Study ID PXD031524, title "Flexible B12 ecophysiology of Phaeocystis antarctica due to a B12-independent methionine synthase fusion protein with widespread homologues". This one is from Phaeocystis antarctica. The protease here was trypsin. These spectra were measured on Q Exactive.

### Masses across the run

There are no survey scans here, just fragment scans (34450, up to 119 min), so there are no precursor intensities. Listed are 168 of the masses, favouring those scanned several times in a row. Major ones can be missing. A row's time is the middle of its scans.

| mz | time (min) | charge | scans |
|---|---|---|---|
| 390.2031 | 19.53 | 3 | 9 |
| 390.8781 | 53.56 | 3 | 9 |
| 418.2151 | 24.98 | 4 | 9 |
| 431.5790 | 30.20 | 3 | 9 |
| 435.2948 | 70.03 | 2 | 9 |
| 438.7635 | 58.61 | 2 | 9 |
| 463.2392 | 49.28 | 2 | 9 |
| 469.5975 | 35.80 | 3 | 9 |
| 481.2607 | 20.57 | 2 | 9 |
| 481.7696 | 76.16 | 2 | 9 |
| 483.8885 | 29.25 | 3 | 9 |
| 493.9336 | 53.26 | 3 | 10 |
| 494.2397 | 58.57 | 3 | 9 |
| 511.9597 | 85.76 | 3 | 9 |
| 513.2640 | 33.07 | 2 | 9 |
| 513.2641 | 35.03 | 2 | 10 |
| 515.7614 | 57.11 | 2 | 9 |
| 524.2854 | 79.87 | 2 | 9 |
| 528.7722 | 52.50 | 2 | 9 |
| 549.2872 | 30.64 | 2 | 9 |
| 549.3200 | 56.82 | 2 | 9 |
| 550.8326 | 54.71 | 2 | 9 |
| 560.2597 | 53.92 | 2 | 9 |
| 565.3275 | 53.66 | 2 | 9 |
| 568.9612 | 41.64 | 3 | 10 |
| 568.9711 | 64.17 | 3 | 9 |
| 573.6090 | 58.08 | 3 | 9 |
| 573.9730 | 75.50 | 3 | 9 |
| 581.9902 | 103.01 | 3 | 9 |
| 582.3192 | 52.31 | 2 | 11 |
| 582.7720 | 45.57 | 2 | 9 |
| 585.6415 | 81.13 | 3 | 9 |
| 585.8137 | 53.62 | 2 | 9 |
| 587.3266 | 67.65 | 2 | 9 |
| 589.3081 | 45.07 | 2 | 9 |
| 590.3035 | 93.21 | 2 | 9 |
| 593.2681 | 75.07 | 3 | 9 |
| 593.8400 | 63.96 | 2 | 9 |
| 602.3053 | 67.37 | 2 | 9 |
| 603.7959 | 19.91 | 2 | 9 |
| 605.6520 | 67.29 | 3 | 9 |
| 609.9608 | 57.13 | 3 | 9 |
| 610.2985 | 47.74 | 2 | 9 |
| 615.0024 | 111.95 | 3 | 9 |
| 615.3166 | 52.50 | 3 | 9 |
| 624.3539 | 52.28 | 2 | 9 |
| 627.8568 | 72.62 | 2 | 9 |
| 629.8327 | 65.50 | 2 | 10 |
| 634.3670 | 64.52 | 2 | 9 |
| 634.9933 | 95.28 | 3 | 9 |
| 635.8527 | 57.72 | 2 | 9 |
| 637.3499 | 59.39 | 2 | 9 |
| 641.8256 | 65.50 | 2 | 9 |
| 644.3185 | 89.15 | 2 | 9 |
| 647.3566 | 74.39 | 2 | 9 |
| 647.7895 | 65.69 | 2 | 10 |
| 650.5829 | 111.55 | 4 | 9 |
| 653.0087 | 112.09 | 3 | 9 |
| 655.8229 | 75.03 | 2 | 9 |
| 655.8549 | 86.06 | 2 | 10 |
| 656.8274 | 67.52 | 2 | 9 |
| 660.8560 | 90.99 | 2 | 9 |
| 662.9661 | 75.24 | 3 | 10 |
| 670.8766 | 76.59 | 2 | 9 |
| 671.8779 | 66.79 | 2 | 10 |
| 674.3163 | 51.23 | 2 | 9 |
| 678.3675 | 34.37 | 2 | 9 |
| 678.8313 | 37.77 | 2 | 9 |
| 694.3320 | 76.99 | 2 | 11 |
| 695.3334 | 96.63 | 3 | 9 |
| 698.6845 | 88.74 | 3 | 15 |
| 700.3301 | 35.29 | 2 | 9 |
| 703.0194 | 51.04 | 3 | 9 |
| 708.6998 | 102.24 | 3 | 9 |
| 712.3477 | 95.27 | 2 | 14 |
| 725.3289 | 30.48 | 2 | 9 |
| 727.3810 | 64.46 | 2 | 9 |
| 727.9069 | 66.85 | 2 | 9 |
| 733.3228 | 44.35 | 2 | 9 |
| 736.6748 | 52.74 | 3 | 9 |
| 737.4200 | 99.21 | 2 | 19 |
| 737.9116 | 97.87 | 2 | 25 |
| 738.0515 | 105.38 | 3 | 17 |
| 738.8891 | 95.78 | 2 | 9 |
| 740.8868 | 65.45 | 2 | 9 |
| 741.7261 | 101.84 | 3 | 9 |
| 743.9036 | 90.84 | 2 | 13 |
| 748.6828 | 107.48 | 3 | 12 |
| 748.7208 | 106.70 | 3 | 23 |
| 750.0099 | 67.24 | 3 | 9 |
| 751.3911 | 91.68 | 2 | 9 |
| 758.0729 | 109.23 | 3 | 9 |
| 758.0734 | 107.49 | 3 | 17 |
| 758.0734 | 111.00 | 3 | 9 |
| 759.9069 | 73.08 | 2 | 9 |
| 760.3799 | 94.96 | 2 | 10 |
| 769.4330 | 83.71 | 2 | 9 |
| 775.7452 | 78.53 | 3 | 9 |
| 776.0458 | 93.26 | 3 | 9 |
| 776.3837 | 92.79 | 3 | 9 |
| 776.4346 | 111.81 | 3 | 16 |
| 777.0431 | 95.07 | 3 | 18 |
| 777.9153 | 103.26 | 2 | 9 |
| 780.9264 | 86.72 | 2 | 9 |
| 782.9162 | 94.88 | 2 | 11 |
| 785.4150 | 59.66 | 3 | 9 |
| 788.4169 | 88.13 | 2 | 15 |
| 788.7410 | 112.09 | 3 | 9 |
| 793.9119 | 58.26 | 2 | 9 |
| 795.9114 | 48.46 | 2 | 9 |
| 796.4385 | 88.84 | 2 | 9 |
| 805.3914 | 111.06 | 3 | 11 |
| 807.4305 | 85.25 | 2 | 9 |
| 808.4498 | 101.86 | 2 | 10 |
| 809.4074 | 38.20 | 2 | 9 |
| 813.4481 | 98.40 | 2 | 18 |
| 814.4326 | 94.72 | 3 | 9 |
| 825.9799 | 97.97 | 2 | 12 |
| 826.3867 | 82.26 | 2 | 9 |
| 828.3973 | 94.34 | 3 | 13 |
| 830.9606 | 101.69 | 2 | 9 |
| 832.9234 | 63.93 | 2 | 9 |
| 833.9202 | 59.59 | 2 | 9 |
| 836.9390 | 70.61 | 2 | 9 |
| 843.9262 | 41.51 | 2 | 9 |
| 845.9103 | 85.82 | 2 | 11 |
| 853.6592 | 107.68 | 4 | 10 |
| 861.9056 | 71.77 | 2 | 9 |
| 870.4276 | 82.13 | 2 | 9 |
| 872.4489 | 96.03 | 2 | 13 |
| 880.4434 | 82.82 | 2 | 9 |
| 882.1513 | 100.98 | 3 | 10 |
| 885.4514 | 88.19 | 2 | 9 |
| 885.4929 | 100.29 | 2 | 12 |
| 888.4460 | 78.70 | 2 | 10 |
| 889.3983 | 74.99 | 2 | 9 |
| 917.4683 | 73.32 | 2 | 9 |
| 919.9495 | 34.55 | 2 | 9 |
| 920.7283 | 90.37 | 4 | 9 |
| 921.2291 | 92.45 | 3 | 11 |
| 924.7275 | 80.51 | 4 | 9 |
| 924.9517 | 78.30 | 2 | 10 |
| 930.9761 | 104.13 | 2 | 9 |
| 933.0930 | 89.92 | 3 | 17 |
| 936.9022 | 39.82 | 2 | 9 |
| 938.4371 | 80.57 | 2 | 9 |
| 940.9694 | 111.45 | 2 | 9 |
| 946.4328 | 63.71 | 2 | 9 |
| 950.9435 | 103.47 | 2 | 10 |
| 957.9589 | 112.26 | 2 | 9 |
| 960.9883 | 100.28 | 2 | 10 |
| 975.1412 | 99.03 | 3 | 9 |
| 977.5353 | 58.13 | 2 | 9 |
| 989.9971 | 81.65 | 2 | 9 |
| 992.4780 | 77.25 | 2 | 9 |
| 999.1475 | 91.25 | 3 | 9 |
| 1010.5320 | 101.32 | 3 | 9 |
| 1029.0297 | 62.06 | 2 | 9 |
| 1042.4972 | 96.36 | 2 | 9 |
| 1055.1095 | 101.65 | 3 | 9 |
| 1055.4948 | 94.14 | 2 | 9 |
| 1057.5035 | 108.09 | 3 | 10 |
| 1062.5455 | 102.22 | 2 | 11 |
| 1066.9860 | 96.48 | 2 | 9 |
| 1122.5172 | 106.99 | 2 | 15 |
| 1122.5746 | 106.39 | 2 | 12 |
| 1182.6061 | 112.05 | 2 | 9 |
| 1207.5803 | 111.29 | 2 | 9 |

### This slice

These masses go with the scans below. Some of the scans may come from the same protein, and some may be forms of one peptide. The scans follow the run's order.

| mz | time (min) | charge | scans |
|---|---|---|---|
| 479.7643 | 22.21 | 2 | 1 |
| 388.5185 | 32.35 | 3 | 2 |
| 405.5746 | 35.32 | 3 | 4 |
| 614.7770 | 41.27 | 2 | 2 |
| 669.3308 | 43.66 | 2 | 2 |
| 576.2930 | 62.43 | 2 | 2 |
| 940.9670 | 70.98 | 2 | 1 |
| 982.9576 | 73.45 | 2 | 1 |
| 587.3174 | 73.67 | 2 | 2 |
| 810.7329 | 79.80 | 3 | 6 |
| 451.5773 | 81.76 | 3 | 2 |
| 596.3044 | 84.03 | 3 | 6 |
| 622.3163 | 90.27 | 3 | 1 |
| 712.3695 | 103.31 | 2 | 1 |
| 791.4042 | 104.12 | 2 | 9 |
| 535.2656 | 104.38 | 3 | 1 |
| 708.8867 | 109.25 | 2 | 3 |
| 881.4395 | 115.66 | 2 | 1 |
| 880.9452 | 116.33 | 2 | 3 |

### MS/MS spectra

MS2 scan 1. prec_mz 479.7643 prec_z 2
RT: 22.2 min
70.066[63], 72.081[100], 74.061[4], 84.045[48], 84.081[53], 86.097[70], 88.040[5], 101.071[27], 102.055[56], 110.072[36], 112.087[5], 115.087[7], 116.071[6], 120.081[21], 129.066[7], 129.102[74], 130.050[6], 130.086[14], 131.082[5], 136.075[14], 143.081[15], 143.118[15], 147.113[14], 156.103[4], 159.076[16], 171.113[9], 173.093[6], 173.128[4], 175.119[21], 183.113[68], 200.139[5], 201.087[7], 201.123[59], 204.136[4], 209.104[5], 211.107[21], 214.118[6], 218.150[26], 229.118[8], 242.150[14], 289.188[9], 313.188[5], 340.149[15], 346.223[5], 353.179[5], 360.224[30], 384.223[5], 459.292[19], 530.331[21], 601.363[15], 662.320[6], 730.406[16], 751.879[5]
Annotated peaks: imm(V) (72.081), imm(E-H2O) (84.045), imm(K-NH3) (84.081), a1 (102.055), y1-H2O (129.102), y1-NH3 (130.086), y1 (147.113), y2-H2O (200.139), a2 (201.123), b2-H2O (211.107), internal AAA (214.118), y2 (218.150), b2 (229.118), internal AAV (242.150), y3 (289.188), internal AAVA (313.188), b3-H2O (340.149), y4 (360.224), y5 (459.292), y6 (530.331), y7 (601.363), y8 (730.406)
What it could be:
1. EVEAAVAAAK: very high

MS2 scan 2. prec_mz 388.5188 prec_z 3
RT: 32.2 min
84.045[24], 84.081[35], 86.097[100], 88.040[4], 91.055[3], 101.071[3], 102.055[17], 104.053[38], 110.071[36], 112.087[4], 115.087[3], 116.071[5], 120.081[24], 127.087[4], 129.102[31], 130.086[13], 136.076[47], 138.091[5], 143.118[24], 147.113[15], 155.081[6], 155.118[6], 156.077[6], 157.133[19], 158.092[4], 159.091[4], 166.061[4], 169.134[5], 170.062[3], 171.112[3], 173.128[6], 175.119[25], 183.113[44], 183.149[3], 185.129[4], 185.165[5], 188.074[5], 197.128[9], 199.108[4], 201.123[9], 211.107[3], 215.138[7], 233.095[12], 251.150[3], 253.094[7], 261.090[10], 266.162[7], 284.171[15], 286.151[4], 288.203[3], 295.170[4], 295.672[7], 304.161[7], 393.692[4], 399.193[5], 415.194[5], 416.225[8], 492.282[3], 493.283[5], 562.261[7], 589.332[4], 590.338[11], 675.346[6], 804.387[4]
Annotated peaks: imm(E-H2O) (84.045), imm(K-NH3) (84.081), imm(L/I) (86.097), imm(D) (88.040), a1 (102.055), imm(M) (104.053), imm(H) (110.071), y1-H2O (129.102), y1-NH3 (130.086), imm(Y) (136.076), y1 (147.113), a2 (201.123), b2-H2O (211.107), internal ME-CO (233.095), internal DH (253.094), internal ME (261.090), y2-H2O (266.162), y2 (284.171), y6-H2O^2 (393.692), y4 (562.261), y5 (675.346), y6 (804.387)
What it could be:
1. EVMELYDHK: very high

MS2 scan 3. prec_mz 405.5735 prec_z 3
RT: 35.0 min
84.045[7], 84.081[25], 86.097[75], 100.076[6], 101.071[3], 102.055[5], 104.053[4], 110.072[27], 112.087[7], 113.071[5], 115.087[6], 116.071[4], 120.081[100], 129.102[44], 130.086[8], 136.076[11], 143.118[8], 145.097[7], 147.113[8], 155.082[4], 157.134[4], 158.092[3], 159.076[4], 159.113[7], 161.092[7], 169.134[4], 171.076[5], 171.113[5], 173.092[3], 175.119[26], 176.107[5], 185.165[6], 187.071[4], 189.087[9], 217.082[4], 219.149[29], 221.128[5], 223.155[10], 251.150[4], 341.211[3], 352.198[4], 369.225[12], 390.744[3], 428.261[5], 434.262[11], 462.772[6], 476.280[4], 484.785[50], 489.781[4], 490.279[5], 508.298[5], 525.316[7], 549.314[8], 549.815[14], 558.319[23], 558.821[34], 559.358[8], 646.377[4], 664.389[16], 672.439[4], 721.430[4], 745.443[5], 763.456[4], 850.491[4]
Annotated peaks: imm(R-NH3) (112.087), imm(F) (120.081), y1-NH3 (158.092), internal TS-CO (161.092), internal TS-H2O (171.076), y1 (175.119), internal TS (189.087), a2 (219.149), y6^2 (341.211), y3-NH3 (352.198), y3 (369.225), y7^2 (390.744), y8^2 (434.262), y9^2 (484.785), y4-NH3 (508.298), y10-H2O^2 (549.314), y10^2 (558.319), y6-NH3 (664.389), y7-NH3 (763.456), y8-NH3 (850.491)
What it could be:
1. VFTSVGVRPPR: very high

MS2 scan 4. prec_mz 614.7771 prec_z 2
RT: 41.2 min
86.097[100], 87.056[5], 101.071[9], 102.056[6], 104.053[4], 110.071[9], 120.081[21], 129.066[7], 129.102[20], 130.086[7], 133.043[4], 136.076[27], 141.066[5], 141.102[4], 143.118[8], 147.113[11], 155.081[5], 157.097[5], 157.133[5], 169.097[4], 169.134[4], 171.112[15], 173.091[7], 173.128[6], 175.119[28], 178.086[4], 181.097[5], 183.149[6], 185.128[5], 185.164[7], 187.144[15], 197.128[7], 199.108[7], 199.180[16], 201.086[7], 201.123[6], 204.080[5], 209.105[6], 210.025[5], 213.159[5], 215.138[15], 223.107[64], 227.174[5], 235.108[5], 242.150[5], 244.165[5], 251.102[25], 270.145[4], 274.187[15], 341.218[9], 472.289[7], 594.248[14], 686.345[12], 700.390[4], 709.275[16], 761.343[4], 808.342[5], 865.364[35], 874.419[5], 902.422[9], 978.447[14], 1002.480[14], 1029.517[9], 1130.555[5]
Annotated peaks: no ion series assigned
What it could be: no peptide assigned

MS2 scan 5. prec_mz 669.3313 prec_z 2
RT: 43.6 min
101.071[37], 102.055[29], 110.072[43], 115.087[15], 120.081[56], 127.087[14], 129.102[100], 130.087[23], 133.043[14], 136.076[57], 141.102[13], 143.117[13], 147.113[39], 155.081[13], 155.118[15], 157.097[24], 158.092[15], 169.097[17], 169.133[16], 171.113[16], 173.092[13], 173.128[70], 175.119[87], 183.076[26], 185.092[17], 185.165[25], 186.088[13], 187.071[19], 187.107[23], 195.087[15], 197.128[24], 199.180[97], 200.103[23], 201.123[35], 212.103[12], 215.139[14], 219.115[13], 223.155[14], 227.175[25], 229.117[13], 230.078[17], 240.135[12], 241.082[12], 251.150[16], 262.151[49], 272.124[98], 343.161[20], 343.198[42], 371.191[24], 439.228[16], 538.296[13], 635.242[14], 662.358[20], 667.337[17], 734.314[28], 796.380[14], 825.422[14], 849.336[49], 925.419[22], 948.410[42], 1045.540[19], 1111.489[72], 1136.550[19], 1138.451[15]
Annotated peaks: imm(E) (102.055), imm(Y) (136.076), y1-NH3 (158.092), y1 (175.119), a2 (199.180), b2 (227.175), y3 (439.228), y4 (538.296), y5 (667.337), y6 (796.380), y7 (925.419), y9 (1111.489)
What it could be:
1. LLGEEEEVTYR: very high

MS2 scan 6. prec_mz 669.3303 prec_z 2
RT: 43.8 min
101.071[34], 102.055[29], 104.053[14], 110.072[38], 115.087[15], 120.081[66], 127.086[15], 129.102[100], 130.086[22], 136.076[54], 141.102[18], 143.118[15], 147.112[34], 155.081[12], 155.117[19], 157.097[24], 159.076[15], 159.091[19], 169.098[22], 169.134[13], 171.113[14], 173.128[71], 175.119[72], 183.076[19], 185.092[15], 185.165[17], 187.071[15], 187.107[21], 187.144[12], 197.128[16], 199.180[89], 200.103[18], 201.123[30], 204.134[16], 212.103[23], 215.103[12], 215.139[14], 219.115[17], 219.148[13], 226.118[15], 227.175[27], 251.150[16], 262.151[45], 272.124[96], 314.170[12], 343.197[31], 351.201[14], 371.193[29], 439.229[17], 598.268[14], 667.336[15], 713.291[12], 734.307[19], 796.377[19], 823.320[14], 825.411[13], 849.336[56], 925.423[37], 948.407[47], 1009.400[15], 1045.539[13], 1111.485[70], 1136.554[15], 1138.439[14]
Same precursor as scan 5 and at about the same time. Recurring here: scan 5's b2, y1, y3, y5, y6, y7 and y9.
Annotated peaks: imm(E) (102.055), imm(Y) (136.076), y1 (175.119), a2 (199.180), b2 (227.175), y3 (439.229), y5 (667.336), y6 (796.377), y7 (925.423), y9 (1111.485)
What it could be:
1. LLGEEEEVTYR: very high

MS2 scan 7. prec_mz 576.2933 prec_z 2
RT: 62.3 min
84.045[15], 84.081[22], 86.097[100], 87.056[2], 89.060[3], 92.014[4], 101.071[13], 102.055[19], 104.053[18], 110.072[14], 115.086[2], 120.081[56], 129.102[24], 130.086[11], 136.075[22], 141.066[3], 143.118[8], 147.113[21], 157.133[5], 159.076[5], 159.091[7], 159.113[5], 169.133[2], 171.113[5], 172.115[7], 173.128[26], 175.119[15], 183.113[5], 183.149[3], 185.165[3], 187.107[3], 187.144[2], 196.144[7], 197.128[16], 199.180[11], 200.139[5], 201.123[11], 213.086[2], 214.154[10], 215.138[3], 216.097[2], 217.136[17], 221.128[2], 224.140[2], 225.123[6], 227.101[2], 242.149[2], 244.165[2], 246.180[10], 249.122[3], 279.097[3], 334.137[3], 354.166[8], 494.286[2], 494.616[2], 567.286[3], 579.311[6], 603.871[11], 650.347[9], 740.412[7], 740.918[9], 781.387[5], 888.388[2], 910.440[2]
Annotated peaks: imm(E-H2O) (84.045), imm(K-NH3) (84.081), imm(L/I) (86.097), a1 (101.071), imm(E) (102.055), imm(M) (104.053), imm(F) (120.081), y1-H2O (129.102), y1-NH3 (130.086), y1 (147.113), a2 (214.154), b2-H2O (224.140), b2-NH3 (225.123), b2 (242.149), y2 (246.180), internal GFE (334.137), b3-NH3 (354.166), precursor-H2O^2 (567.286), y5 (579.311), y6 (650.347), y7 (781.387), b8-H2O (888.388), y8 (910.440)
What it could be:
1. QLEMAGFEVK: very high

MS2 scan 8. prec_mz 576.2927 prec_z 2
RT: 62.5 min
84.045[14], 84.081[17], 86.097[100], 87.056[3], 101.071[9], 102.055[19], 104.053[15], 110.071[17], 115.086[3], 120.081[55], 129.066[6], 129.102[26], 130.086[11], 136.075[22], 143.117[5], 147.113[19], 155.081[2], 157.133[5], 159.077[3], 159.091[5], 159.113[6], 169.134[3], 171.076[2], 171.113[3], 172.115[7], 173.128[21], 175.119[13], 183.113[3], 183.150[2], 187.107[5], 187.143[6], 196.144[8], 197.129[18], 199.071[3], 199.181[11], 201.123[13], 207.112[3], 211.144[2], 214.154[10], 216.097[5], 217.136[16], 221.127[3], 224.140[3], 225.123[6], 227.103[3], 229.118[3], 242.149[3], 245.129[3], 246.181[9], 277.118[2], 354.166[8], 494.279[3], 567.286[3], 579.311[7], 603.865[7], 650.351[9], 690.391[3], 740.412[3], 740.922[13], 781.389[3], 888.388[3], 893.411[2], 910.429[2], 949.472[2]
Same precursor as scan 7 and at about the same time. The peaks in common include that scan's b2, y1, y2, y5, y6, y7 and y8.
Annotated peaks: imm(E-H2O) (84.045), imm(K-NH3) (84.081), imm(L/I) (86.097), a1 (101.071), imm(E) (102.055), imm(M) (104.053), imm(F) (120.081), internal AG (129.066), y1-H2O (129.102), y1-NH3 (130.086), y1 (147.113), internal EV-CO (201.123), a2 (214.154), b2-H2O (224.140), b2-NH3 (225.123), internal EV (229.118), b2 (242.149), y2 (246.181), internal FE (277.118), b3-NH3 (354.166), precursor-H2O^2 (567.286), y5 (579.311), y6 (650.351), y7 (781.389), b8-H2O (888.388), y8-NH3 (893.411), y8 (910.429)
What it could be:
1. QLEMAGFEVK: very high

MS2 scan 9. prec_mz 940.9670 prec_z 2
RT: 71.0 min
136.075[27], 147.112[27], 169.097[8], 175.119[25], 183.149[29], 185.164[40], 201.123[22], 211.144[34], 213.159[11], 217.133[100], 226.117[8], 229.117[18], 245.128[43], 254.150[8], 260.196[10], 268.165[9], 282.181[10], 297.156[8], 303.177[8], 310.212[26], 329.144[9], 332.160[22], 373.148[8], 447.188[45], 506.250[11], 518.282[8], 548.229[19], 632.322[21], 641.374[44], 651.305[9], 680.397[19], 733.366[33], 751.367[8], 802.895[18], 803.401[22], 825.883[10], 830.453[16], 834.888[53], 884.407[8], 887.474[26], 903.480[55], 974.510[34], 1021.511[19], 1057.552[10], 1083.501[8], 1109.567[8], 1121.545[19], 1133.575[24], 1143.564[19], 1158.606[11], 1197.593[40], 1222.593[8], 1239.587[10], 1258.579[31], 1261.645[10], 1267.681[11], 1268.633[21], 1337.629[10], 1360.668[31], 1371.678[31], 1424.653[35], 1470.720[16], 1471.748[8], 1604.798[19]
Annotated peaks: y1 (147.112), a2 (185.164), b2 (213.159), y2 (260.196), b3 (310.212), internal PFS (332.160), internal PFSD (447.188), y4 (518.282), internal PFSDT (548.229), y5 (632.322), y6 (733.366), y15-CH4SO^2 (802.895), y15-CH4SO^2+i (803.401), y15-H2O^2 (825.883), y15^2 (834.888), y8 (903.480), y9 (974.510), y10-CH4SO (1057.552), y10 (1121.545), y11 (1222.593), y12 (1337.629), y13 (1424.653)
What it could be:
1. VLPFSDTM[Oxidation]AGLTNEELK: very high

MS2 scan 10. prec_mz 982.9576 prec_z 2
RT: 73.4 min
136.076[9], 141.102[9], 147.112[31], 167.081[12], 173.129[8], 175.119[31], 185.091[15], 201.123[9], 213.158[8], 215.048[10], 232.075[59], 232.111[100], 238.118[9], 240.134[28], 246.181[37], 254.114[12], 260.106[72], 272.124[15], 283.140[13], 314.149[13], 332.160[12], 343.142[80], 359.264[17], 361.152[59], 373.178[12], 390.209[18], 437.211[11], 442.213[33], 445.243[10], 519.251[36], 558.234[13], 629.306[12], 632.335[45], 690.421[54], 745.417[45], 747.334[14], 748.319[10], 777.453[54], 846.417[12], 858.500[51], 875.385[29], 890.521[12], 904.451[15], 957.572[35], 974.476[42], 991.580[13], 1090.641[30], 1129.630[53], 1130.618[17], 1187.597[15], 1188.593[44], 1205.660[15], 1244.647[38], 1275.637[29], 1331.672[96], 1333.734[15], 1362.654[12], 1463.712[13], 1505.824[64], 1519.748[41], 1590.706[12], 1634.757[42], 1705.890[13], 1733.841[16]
Annotated peaks: y1 (175.119), b2 (232.075), internal VDG (272.124), y3-NH3 (373.178), y3 (390.209), y4 (519.251), y5 (632.335), y6 (745.417), y7 (858.500), y8 (957.572), y10 (1129.630), y11 (1244.647), y12 (1331.672), y14 (1519.748), y15 (1634.757), y16 (1733.841)
What it could be:
1. AC[Carbamidomethyl]VDGMSDGDVILLENTR: very high
Further peaks fit a co-eluting peptide: C[Carbamidomethyl]VTVGDKDVTISPSFLVK [z=2] - y1 (147.112), y2 (246.181), b2 (260.106), y3 (359.264), b3 (361.152), y6 (690.421), y7 (777.453), b8 (875.385), y9 (991.580), y10 (1090.641), b11 (1188.593), y14 (1505.824)

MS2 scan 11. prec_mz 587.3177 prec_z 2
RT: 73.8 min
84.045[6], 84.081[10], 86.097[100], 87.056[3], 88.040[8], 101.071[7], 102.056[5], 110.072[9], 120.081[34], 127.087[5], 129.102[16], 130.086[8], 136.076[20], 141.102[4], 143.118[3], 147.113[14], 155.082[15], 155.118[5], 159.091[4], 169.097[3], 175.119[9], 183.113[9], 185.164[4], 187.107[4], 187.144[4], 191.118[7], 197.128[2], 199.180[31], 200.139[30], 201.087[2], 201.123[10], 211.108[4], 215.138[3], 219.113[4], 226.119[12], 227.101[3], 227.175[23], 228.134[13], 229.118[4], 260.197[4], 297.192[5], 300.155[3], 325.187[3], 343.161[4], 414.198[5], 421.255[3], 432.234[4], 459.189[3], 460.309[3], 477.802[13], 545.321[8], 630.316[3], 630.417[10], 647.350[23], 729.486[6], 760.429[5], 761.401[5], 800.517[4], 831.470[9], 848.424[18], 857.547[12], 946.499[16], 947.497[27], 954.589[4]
Annotated peaks: imm(E-H2O) (84.045), imm(L/I) (86.097), a1 (87.056), imm(D) (88.040), imm(E) (102.056), imm(F) (120.081), y1 (175.119), a2 (200.139), b2-NH3 (211.108), b2 (228.134), internal LDA (300.155), b3 (343.161), b4 (414.198), y3 (421.255), y5 (647.350), y6 (760.429), y7 (831.470), y8 (946.499)
What it could be:
1. NLDALPEFVR: very high

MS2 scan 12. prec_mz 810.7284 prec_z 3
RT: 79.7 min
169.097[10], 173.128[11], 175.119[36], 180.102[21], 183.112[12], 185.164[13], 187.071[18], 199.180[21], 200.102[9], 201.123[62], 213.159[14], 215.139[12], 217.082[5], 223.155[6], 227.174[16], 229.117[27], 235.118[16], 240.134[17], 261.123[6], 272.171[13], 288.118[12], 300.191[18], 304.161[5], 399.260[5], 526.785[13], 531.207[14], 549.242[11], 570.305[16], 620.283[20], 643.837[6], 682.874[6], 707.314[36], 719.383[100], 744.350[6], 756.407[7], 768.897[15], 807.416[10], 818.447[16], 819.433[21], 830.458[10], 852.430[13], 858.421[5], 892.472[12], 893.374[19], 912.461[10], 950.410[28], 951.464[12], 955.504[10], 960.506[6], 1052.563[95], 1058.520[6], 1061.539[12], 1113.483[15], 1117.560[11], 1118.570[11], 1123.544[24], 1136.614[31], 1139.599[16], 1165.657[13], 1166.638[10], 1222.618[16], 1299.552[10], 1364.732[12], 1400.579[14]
Annotated peaks: y1 (175.119), a2 (201.123), b2 (229.117), y9^2 (526.785), y12^2 (682.874), y6 (719.383), y14^2 (768.897), y7 (818.447), y16^2 (912.461), y8 (955.504), y9 (1052.563), y10 (1165.657), y12 (1364.732)
What it could be:
1. EVYGGTWTGDAQLPHVPGNLYR: high

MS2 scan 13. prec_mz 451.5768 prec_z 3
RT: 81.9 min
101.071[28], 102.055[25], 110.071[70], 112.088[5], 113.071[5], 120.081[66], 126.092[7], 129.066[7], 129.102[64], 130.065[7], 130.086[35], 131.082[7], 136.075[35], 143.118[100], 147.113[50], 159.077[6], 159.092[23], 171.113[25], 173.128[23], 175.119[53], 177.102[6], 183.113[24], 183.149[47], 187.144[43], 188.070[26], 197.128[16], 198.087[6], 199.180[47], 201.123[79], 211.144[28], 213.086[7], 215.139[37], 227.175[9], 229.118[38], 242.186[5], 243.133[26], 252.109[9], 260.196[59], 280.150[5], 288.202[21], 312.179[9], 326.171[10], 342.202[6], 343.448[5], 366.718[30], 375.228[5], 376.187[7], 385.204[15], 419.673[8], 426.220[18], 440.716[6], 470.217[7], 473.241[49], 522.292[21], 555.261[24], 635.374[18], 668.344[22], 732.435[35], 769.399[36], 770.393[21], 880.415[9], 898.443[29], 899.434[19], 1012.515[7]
Annotated peaks: imm(E) (102.055), imm(H) (110.071), imm(R-NH3) (112.088), y1 (175.119), a2 (201.123), b2 (229.118), y2 (312.179), b3 (342.202), y6^2 (385.204), y3 (426.220), y7-H2O^2 (440.716), y4 (555.261), y5 (668.344), y6 (769.399), y7-H2O (880.415), y7 (898.443)
What it could be:
1. LDILETLENHR: very high

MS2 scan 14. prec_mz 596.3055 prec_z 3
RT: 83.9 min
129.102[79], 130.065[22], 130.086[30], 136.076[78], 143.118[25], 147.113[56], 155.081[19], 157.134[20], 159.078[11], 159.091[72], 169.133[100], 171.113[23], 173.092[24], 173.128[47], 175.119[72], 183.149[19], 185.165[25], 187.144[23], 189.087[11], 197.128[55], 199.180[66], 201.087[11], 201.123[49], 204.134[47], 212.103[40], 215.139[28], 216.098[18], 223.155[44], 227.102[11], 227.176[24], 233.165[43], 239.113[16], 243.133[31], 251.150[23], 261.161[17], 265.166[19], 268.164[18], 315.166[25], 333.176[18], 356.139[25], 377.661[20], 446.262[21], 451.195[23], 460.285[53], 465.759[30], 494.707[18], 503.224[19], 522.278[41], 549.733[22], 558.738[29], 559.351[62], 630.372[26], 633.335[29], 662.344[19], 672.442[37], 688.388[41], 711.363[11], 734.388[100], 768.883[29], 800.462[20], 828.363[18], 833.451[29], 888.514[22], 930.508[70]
Annotated peaks: y1-H2O (129.102), y1-NH3 (130.086), y1 (147.113), y2 (204.134), y3-H2O (315.166), y3 (333.176), b3 (356.139), y4 (446.262), y6 (688.388), b9 (828.363)
What it could be:
1. MSHISTGGGASLELLEGK: very high

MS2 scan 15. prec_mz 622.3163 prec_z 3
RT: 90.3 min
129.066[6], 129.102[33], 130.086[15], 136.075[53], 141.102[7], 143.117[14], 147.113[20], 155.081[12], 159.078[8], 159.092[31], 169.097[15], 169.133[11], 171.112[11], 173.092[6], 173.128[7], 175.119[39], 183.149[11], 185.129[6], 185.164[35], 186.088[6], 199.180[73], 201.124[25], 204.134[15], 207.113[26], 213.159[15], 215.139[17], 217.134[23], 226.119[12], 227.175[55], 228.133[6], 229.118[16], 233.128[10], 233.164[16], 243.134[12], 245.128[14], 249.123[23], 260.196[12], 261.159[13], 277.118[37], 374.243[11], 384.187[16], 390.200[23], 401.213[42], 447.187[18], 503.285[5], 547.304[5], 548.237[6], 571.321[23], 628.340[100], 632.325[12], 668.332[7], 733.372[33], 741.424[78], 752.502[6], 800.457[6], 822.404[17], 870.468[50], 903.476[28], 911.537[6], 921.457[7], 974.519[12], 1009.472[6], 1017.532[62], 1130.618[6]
Relative to scan 9, this peptide measures about 15.99 Da lighter. Shared peaks include that scan's b2, y1, y2, y5, y6, y8 and y9.
Annotated peaks: y1-H2O (129.102), y1-NH3 (130.086), y1 (147.113), a2 (185.164), b2 (213.159), y2 (260.196), y5 (632.325), y6 (733.372), y8 (903.476), y9 (974.519)
What it could be:
1. VLPFSDTMAGLTNEELK: high
Further peaks fit a co-eluting peptide: LLFELGGIPER [z=2] - y1 (175.119), b2 (227.175), b3 (374.243), y3 (401.213), b4 (503.285), y5 (571.321), y6 (628.340), y7 (741.424), y8 (870.468), y9 (1017.532), y10 (1130.618)

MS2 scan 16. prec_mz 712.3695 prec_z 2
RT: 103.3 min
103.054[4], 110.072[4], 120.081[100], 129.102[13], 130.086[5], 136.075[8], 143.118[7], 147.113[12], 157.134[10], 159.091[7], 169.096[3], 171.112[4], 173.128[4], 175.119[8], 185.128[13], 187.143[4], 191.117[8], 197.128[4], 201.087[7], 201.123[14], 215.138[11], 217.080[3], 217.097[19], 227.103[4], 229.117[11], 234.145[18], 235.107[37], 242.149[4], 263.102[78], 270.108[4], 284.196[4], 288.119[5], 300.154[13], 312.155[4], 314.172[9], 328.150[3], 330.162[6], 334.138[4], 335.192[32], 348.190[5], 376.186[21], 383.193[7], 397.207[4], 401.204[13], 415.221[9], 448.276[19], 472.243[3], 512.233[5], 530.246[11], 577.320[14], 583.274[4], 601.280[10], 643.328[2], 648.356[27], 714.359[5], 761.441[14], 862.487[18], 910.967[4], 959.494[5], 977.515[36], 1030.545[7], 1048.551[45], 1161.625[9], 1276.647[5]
Annotated peaks: imm(F) (120.081), y1-H2O (129.102), y1-NH3 (130.086), y1 (147.113), internal IA-CO (157.134), internal IA (185.128), internal TL-CO (187.143), internal TL-H2O (197.128), internal AE (201.087), internal DI-CO (201.123), internal TL (215.138), internal DT (217.080), internal DI (229.117), y2 (234.145), a2 (235.107), b2 (263.102), internal ADT-H2O (270.108), internal ADT (288.119), internal DIA (300.154), internal LAE (314.172), y3 (335.192), a3 (348.190), b3 (376.186), internal IADT (401.204), internal TLAE (415.221), y4 (448.276), y5 (577.320), y6 (648.356), y7 (761.441), y8 (862.487), y9 (977.515), y10-H2O (1030.545), y10 (1048.551), y11 (1161.625)
What it could be:
1. FDIADTLAEITSK: very high

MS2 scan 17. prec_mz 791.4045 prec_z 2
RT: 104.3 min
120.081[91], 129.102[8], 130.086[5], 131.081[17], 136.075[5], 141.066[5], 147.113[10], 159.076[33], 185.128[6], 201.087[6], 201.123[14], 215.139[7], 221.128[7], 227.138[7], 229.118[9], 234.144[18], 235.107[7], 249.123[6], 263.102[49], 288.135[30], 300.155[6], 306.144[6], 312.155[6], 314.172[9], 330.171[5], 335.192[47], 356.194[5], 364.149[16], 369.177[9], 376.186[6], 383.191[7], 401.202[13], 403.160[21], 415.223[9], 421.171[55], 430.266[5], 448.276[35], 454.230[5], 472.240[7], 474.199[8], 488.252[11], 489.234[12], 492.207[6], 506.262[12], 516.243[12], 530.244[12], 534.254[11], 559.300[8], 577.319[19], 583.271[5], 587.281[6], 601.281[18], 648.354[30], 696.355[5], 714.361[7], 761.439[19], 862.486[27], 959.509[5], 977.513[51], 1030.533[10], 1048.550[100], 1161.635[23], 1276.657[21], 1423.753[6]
Against scan 16, this peptide measures about 158.07 Da heavier. Recurring here: that scan's y4, y5, y6, y7, y8, y9, y10 and y11. Shifted by that mass: scan 16's b2 to 421.171 (b4 here), b3 to 534.254 (b5 here).
Annotated peaks: imm(F) (120.081), y1-H2O (129.102), y1-NH3 (130.086), a2 (131.081), b2-H2O (141.066), y1 (147.113), b2 (159.076), internal IA (185.128), internal AE (201.087), internal DI-CO (201.123), internal TL (215.139), internal TF-CO (221.128), internal DI (229.118), y2 (234.144), internal FD-CO (235.107), internal TF (249.123), internal FD (263.102), b3-H2O (288.135), internal DIA (300.155), b3 (306.144), internal LAE (314.172), y3 (335.192), internal TFD (364.149), internal FDI (376.186), internal IADT (401.202), b4-H2O (403.160), b4 (421.171), y4-H2O (430.266), y4 (448.276), a5 (506.262), b5-H2O (516.243), b5 (534.254), y5 (577.319), b6-H2O (587.281), y6 (648.354), y7 (761.439), y8 (862.486), y9-H2O (959.509), y9 (977.513), y10-H2O (1030.533), y10 (1048.550), y11 (1161.635), y12 (1276.657)
What it could be:
1. GTFDIADTLAEITSK: very high

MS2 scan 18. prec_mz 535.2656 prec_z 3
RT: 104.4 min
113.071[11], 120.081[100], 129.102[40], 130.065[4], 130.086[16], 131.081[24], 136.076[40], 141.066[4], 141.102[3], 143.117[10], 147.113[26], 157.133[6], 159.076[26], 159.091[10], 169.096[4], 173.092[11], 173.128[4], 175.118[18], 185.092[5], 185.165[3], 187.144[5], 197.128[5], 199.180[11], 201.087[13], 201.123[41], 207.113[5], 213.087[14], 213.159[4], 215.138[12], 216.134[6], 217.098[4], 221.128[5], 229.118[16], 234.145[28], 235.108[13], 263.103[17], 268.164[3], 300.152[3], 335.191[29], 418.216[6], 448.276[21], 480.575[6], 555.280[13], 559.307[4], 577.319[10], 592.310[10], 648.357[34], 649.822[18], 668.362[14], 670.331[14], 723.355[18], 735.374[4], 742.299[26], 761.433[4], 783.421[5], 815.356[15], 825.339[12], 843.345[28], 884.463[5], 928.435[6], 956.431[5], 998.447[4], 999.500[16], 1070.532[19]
Compared with scan 17, this peptide measures about 21.98 Da heavier. Recurring here: that scan's b2, y1, y2, y3, y4, y5, y6 and y7. Shifted by that mass: that scan's y9 to 999.500, y10 to 1070.532.
Annotated peaks: imm(F) (120.081), y1-H2O (129.102), y1-NH3 (130.086), a2 (131.081), b2-H2O (141.066), y1 (147.113), b2 (159.076), internal AE-CO (173.092), internal TL-CO (187.144), internal TL-H2O (197.128), internal AE (201.087), internal DI-CO (201.123), internal TL (215.138), y2-H2O (216.134), internal DI (229.118), y2 (234.145), internal FD-CO (235.108), internal FD (263.103), internal DIA (300.152), y3 (335.191), y4 (448.276), y5-H2O (559.307), y5 (577.319), y11^2 (592.310), y6 (648.357), y12^2 (649.822), y13^2 (723.355), b7 (742.299), y7 (761.433), a8 (815.356), b8-H2O (825.339), b8 (843.345), a9 (928.435), b9 (956.431), y9 (999.500), y10 (1070.532)
What it could be:
1. GTFDIADTLAEITSK + a sodium ion in place of a proton (+21.982 Da) (site open): high

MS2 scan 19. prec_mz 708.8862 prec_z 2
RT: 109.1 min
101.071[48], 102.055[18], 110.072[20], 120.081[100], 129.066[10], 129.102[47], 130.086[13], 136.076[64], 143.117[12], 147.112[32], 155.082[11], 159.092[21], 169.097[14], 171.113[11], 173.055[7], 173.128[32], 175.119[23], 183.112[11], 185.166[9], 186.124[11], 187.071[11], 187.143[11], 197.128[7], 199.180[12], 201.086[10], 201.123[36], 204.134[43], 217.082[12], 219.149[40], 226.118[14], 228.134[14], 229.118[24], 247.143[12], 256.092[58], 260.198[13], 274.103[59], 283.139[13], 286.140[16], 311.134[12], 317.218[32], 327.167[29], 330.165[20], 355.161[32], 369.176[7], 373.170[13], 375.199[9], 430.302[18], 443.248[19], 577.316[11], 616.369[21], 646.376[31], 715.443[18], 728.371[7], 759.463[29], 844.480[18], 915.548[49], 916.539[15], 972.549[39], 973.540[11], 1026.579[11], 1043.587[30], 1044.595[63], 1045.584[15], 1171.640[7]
Annotated peaks: imm(E) (102.055), y1-H2O (129.102), y1-NH3 (130.086), y1 (147.112), b2 (173.055), y2-H2O (186.124), y2 (204.134), b3-H2O (256.092), b3 (274.103), internal VEG (286.140), y3 (317.218), internal TVE (330.165), b4-H2O (355.161), b4 (373.170), y4 (430.302), internal LSEL (443.248), y6 (646.376), y7 (759.463), y9 (915.548), y10-H2O (1026.579), y10 (1044.595)
What it could be:
1. GDTVEGVLSELLGK: very high

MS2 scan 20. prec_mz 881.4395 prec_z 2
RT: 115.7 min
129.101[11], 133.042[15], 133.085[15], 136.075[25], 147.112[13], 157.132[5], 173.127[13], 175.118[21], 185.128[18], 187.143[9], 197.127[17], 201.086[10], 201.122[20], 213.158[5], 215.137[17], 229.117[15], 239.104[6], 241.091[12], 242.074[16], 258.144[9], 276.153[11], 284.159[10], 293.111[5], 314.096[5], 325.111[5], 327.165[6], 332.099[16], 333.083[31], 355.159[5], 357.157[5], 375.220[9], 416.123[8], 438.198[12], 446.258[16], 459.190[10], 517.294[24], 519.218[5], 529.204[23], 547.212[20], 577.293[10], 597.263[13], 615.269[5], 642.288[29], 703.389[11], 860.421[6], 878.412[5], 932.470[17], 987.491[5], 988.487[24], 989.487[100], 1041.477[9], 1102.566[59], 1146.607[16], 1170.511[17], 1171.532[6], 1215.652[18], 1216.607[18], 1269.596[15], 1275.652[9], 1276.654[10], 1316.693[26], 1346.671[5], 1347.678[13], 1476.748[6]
Annotated peaks: y1-H2O (129.101), imm(C(cam)) (133.042), y1 (147.112), internal IT-CO (187.143), internal IT-H2O (197.127), internal VE-CO (201.122), internal IT (215.137), internal VE (229.117), y2-H2O (258.144), y2 (276.153), b3 (333.083), y3 (375.220), y4 (446.258), y5 (517.294), a5 (519.218), b5-H2O (529.204), b5 (547.212), b6-H2O (642.288), y7 (703.389), y10 (932.470), y11 (989.487), y12 (1102.566), y13 (1215.652), y14 (1316.693)
What it could be:
1. N[Deamidated]GC[Carbamidomethyl]ITIIGGGDSVAAVEK: very high

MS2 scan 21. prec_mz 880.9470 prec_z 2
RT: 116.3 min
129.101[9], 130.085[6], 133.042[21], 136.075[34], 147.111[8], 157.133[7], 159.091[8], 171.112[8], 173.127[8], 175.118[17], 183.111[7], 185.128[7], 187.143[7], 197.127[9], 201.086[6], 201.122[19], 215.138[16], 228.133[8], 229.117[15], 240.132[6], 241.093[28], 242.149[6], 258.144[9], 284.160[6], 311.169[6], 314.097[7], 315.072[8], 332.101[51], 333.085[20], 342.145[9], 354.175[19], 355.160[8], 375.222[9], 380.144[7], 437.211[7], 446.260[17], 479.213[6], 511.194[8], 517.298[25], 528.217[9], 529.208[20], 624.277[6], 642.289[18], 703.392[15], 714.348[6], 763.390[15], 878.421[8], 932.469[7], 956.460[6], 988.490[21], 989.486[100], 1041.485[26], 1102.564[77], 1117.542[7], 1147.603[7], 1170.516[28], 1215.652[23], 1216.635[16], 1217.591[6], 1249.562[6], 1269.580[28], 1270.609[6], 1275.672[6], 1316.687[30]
Compared with scan 20, the neutral mass is about 0.98 Da lighter. Recurring here: that scan's y4, y5, y7, y10, y11, y12, y13 and y14. Shifted by that mass: scan 20's b3 to 332.101.
Annotated peaks: y1-H2O (129.101), y1-NH3 (130.085), imm(C(cam)) (133.042), y1 (147.111), internal IG (171.112), internal IT-CO (187.143), internal IT-H2O (197.127), internal VE-CO (201.122), internal IT (215.138), internal IGG (228.133), internal VE (229.117), internal VAA (242.149), y2-H2O (258.144), b3-H2O (314.097), b3-NH3 (315.072), b3 (332.101), y3 (375.222), y4 (446.260), y5 (517.298), b5-H2O (528.217), b5-NH3 (529.208), b6-NH3 (642.289), y7 (703.392), y10 (932.469), y11 (989.486), b11-NH3 (1041.485), y12 (1102.564), y13 (1215.652), y14 (1316.687)
What it could be:
1. NGC[Carbamidomethyl]ITIIGGGDSVAAVEK: very high

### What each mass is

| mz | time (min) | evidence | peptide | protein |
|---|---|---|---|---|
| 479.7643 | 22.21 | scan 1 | EVEAAVAAAK | Pyruvate dehydrogenase E1 component subunit alpha (A0A7S0NG95) |
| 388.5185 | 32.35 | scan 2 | EVMELYDHK | 6-pyruvoyltetrahydropterin synthase (A0A7S0E831) |
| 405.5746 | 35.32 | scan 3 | VFTSVGVRPPR | Vesicle-fusing ATPase (A0A7S0EJ99) |
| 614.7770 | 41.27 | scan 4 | no label | - |
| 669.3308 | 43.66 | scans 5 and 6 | LLGEEEEVTYR | HTH La-type RNA-binding domain-containing protein (A0A7S0E8H5) |
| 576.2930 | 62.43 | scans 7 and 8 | QLEMAGFEVK | sphingolipid C(9)-methyltransferase (A0A7S0HJ48) |
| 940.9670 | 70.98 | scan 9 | VLPFSDTM[Oxidation]AGLTNEELK | Vesicle-fusing ATPase (A0A7S0EJ99) |
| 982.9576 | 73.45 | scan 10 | AC[Carbamidomethyl]VDGMSDGDVILLENTR | Phosphoglycerate kinase (A0A7S0F4H3) |
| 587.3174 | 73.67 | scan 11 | NLDALPEFVR | 6-pyruvoyltetrahydropterin synthase (A0A7S0E831) |
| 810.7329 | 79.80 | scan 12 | EVYGGTWTGDAQLPHVPGNLYR | sphingolipid C(9)-methyltransferase (A0A7S0HJ48) |
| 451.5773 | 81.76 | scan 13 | LDILETLENHR | sphingolipid C(9)-methyltransferase (A0A7S0HJ48) |
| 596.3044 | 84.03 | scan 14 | MSHISTGGGASLELLEGK | Phosphoglycerate kinase (A0A7S0F4H3) |
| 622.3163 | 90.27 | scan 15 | VLPFSDTMAGLTNEELK | Vesicle-fusing ATPase (A0A7S0EJ99) |
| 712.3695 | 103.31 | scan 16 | FDIADTLAEITSK | Phosphoglycerate kinase (A0A7S0F4H3) |
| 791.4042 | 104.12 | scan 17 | GTFDIADTLAEITSK | Phosphoglycerate kinase (A0A7S0F4H3) |
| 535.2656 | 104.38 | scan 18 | GTFDIADTLAEITSK, carrying a sodium ion in place of a proton (+21.982 Da) at an undetermined site | Phosphoglycerate kinase (A0A7S0F4H3) |
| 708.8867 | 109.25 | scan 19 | GDTVEGVLSELLGK | Pyruvate dehydrogenase E1 component subunit alpha (A0A7S0NG95) |
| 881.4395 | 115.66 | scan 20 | N[Deamidated]GC[Carbamidomethyl]ITIIGGGDSVAAVEK | Phosphoglycerate kinase (A0A7S0F4H3) |
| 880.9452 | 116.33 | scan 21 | NGC[Carbamidomethyl]ITIIGGGDSVAAVEK | Phosphoglycerate kinase (A0A7S0F4H3) |

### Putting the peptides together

- Scans 1 and 19: 2 peptides of Pyruvate dehydrogenase E1 component subunit alpha (PANT1444_LOCUS20890, A0A7S0NG95). These scans cover residues 125-138 and 343-352 of its 397 residues.
- Scans 2 and 11: 2 peptides of 6-pyruvoyltetrahydropterin synthase (PANT1444_LOCUS5220, A0A7S0E831). These scans cover residues 70-88 of its 161 residues.
- Scans 3, 9 and 15: 2 peptides of Vesicle-fusing ATPase (PANT1444_LOCUS8166, A0A7S0EJ99). These scans cover residues 203-219 and 321-331 of its 344 residues.
- Scans 7, 8, 12 and 13: 3 peptides of sphingolipid C(9)-methyltransferase (PANT1444_LOCUS6608, A0A7S0HJ48). These scans cover residues 121-131, 388-397 and 439-460 of its 510 residues.
- Scans 10, 14, 16, 17, 18, 20 and 21: 5 peptides of Phosphoglycerate kinase (PANT1444_LOCUS16923, A0A7S0F4H3). These scans cover residues 139-156, 369-401 and 408-425 of its 436 residues.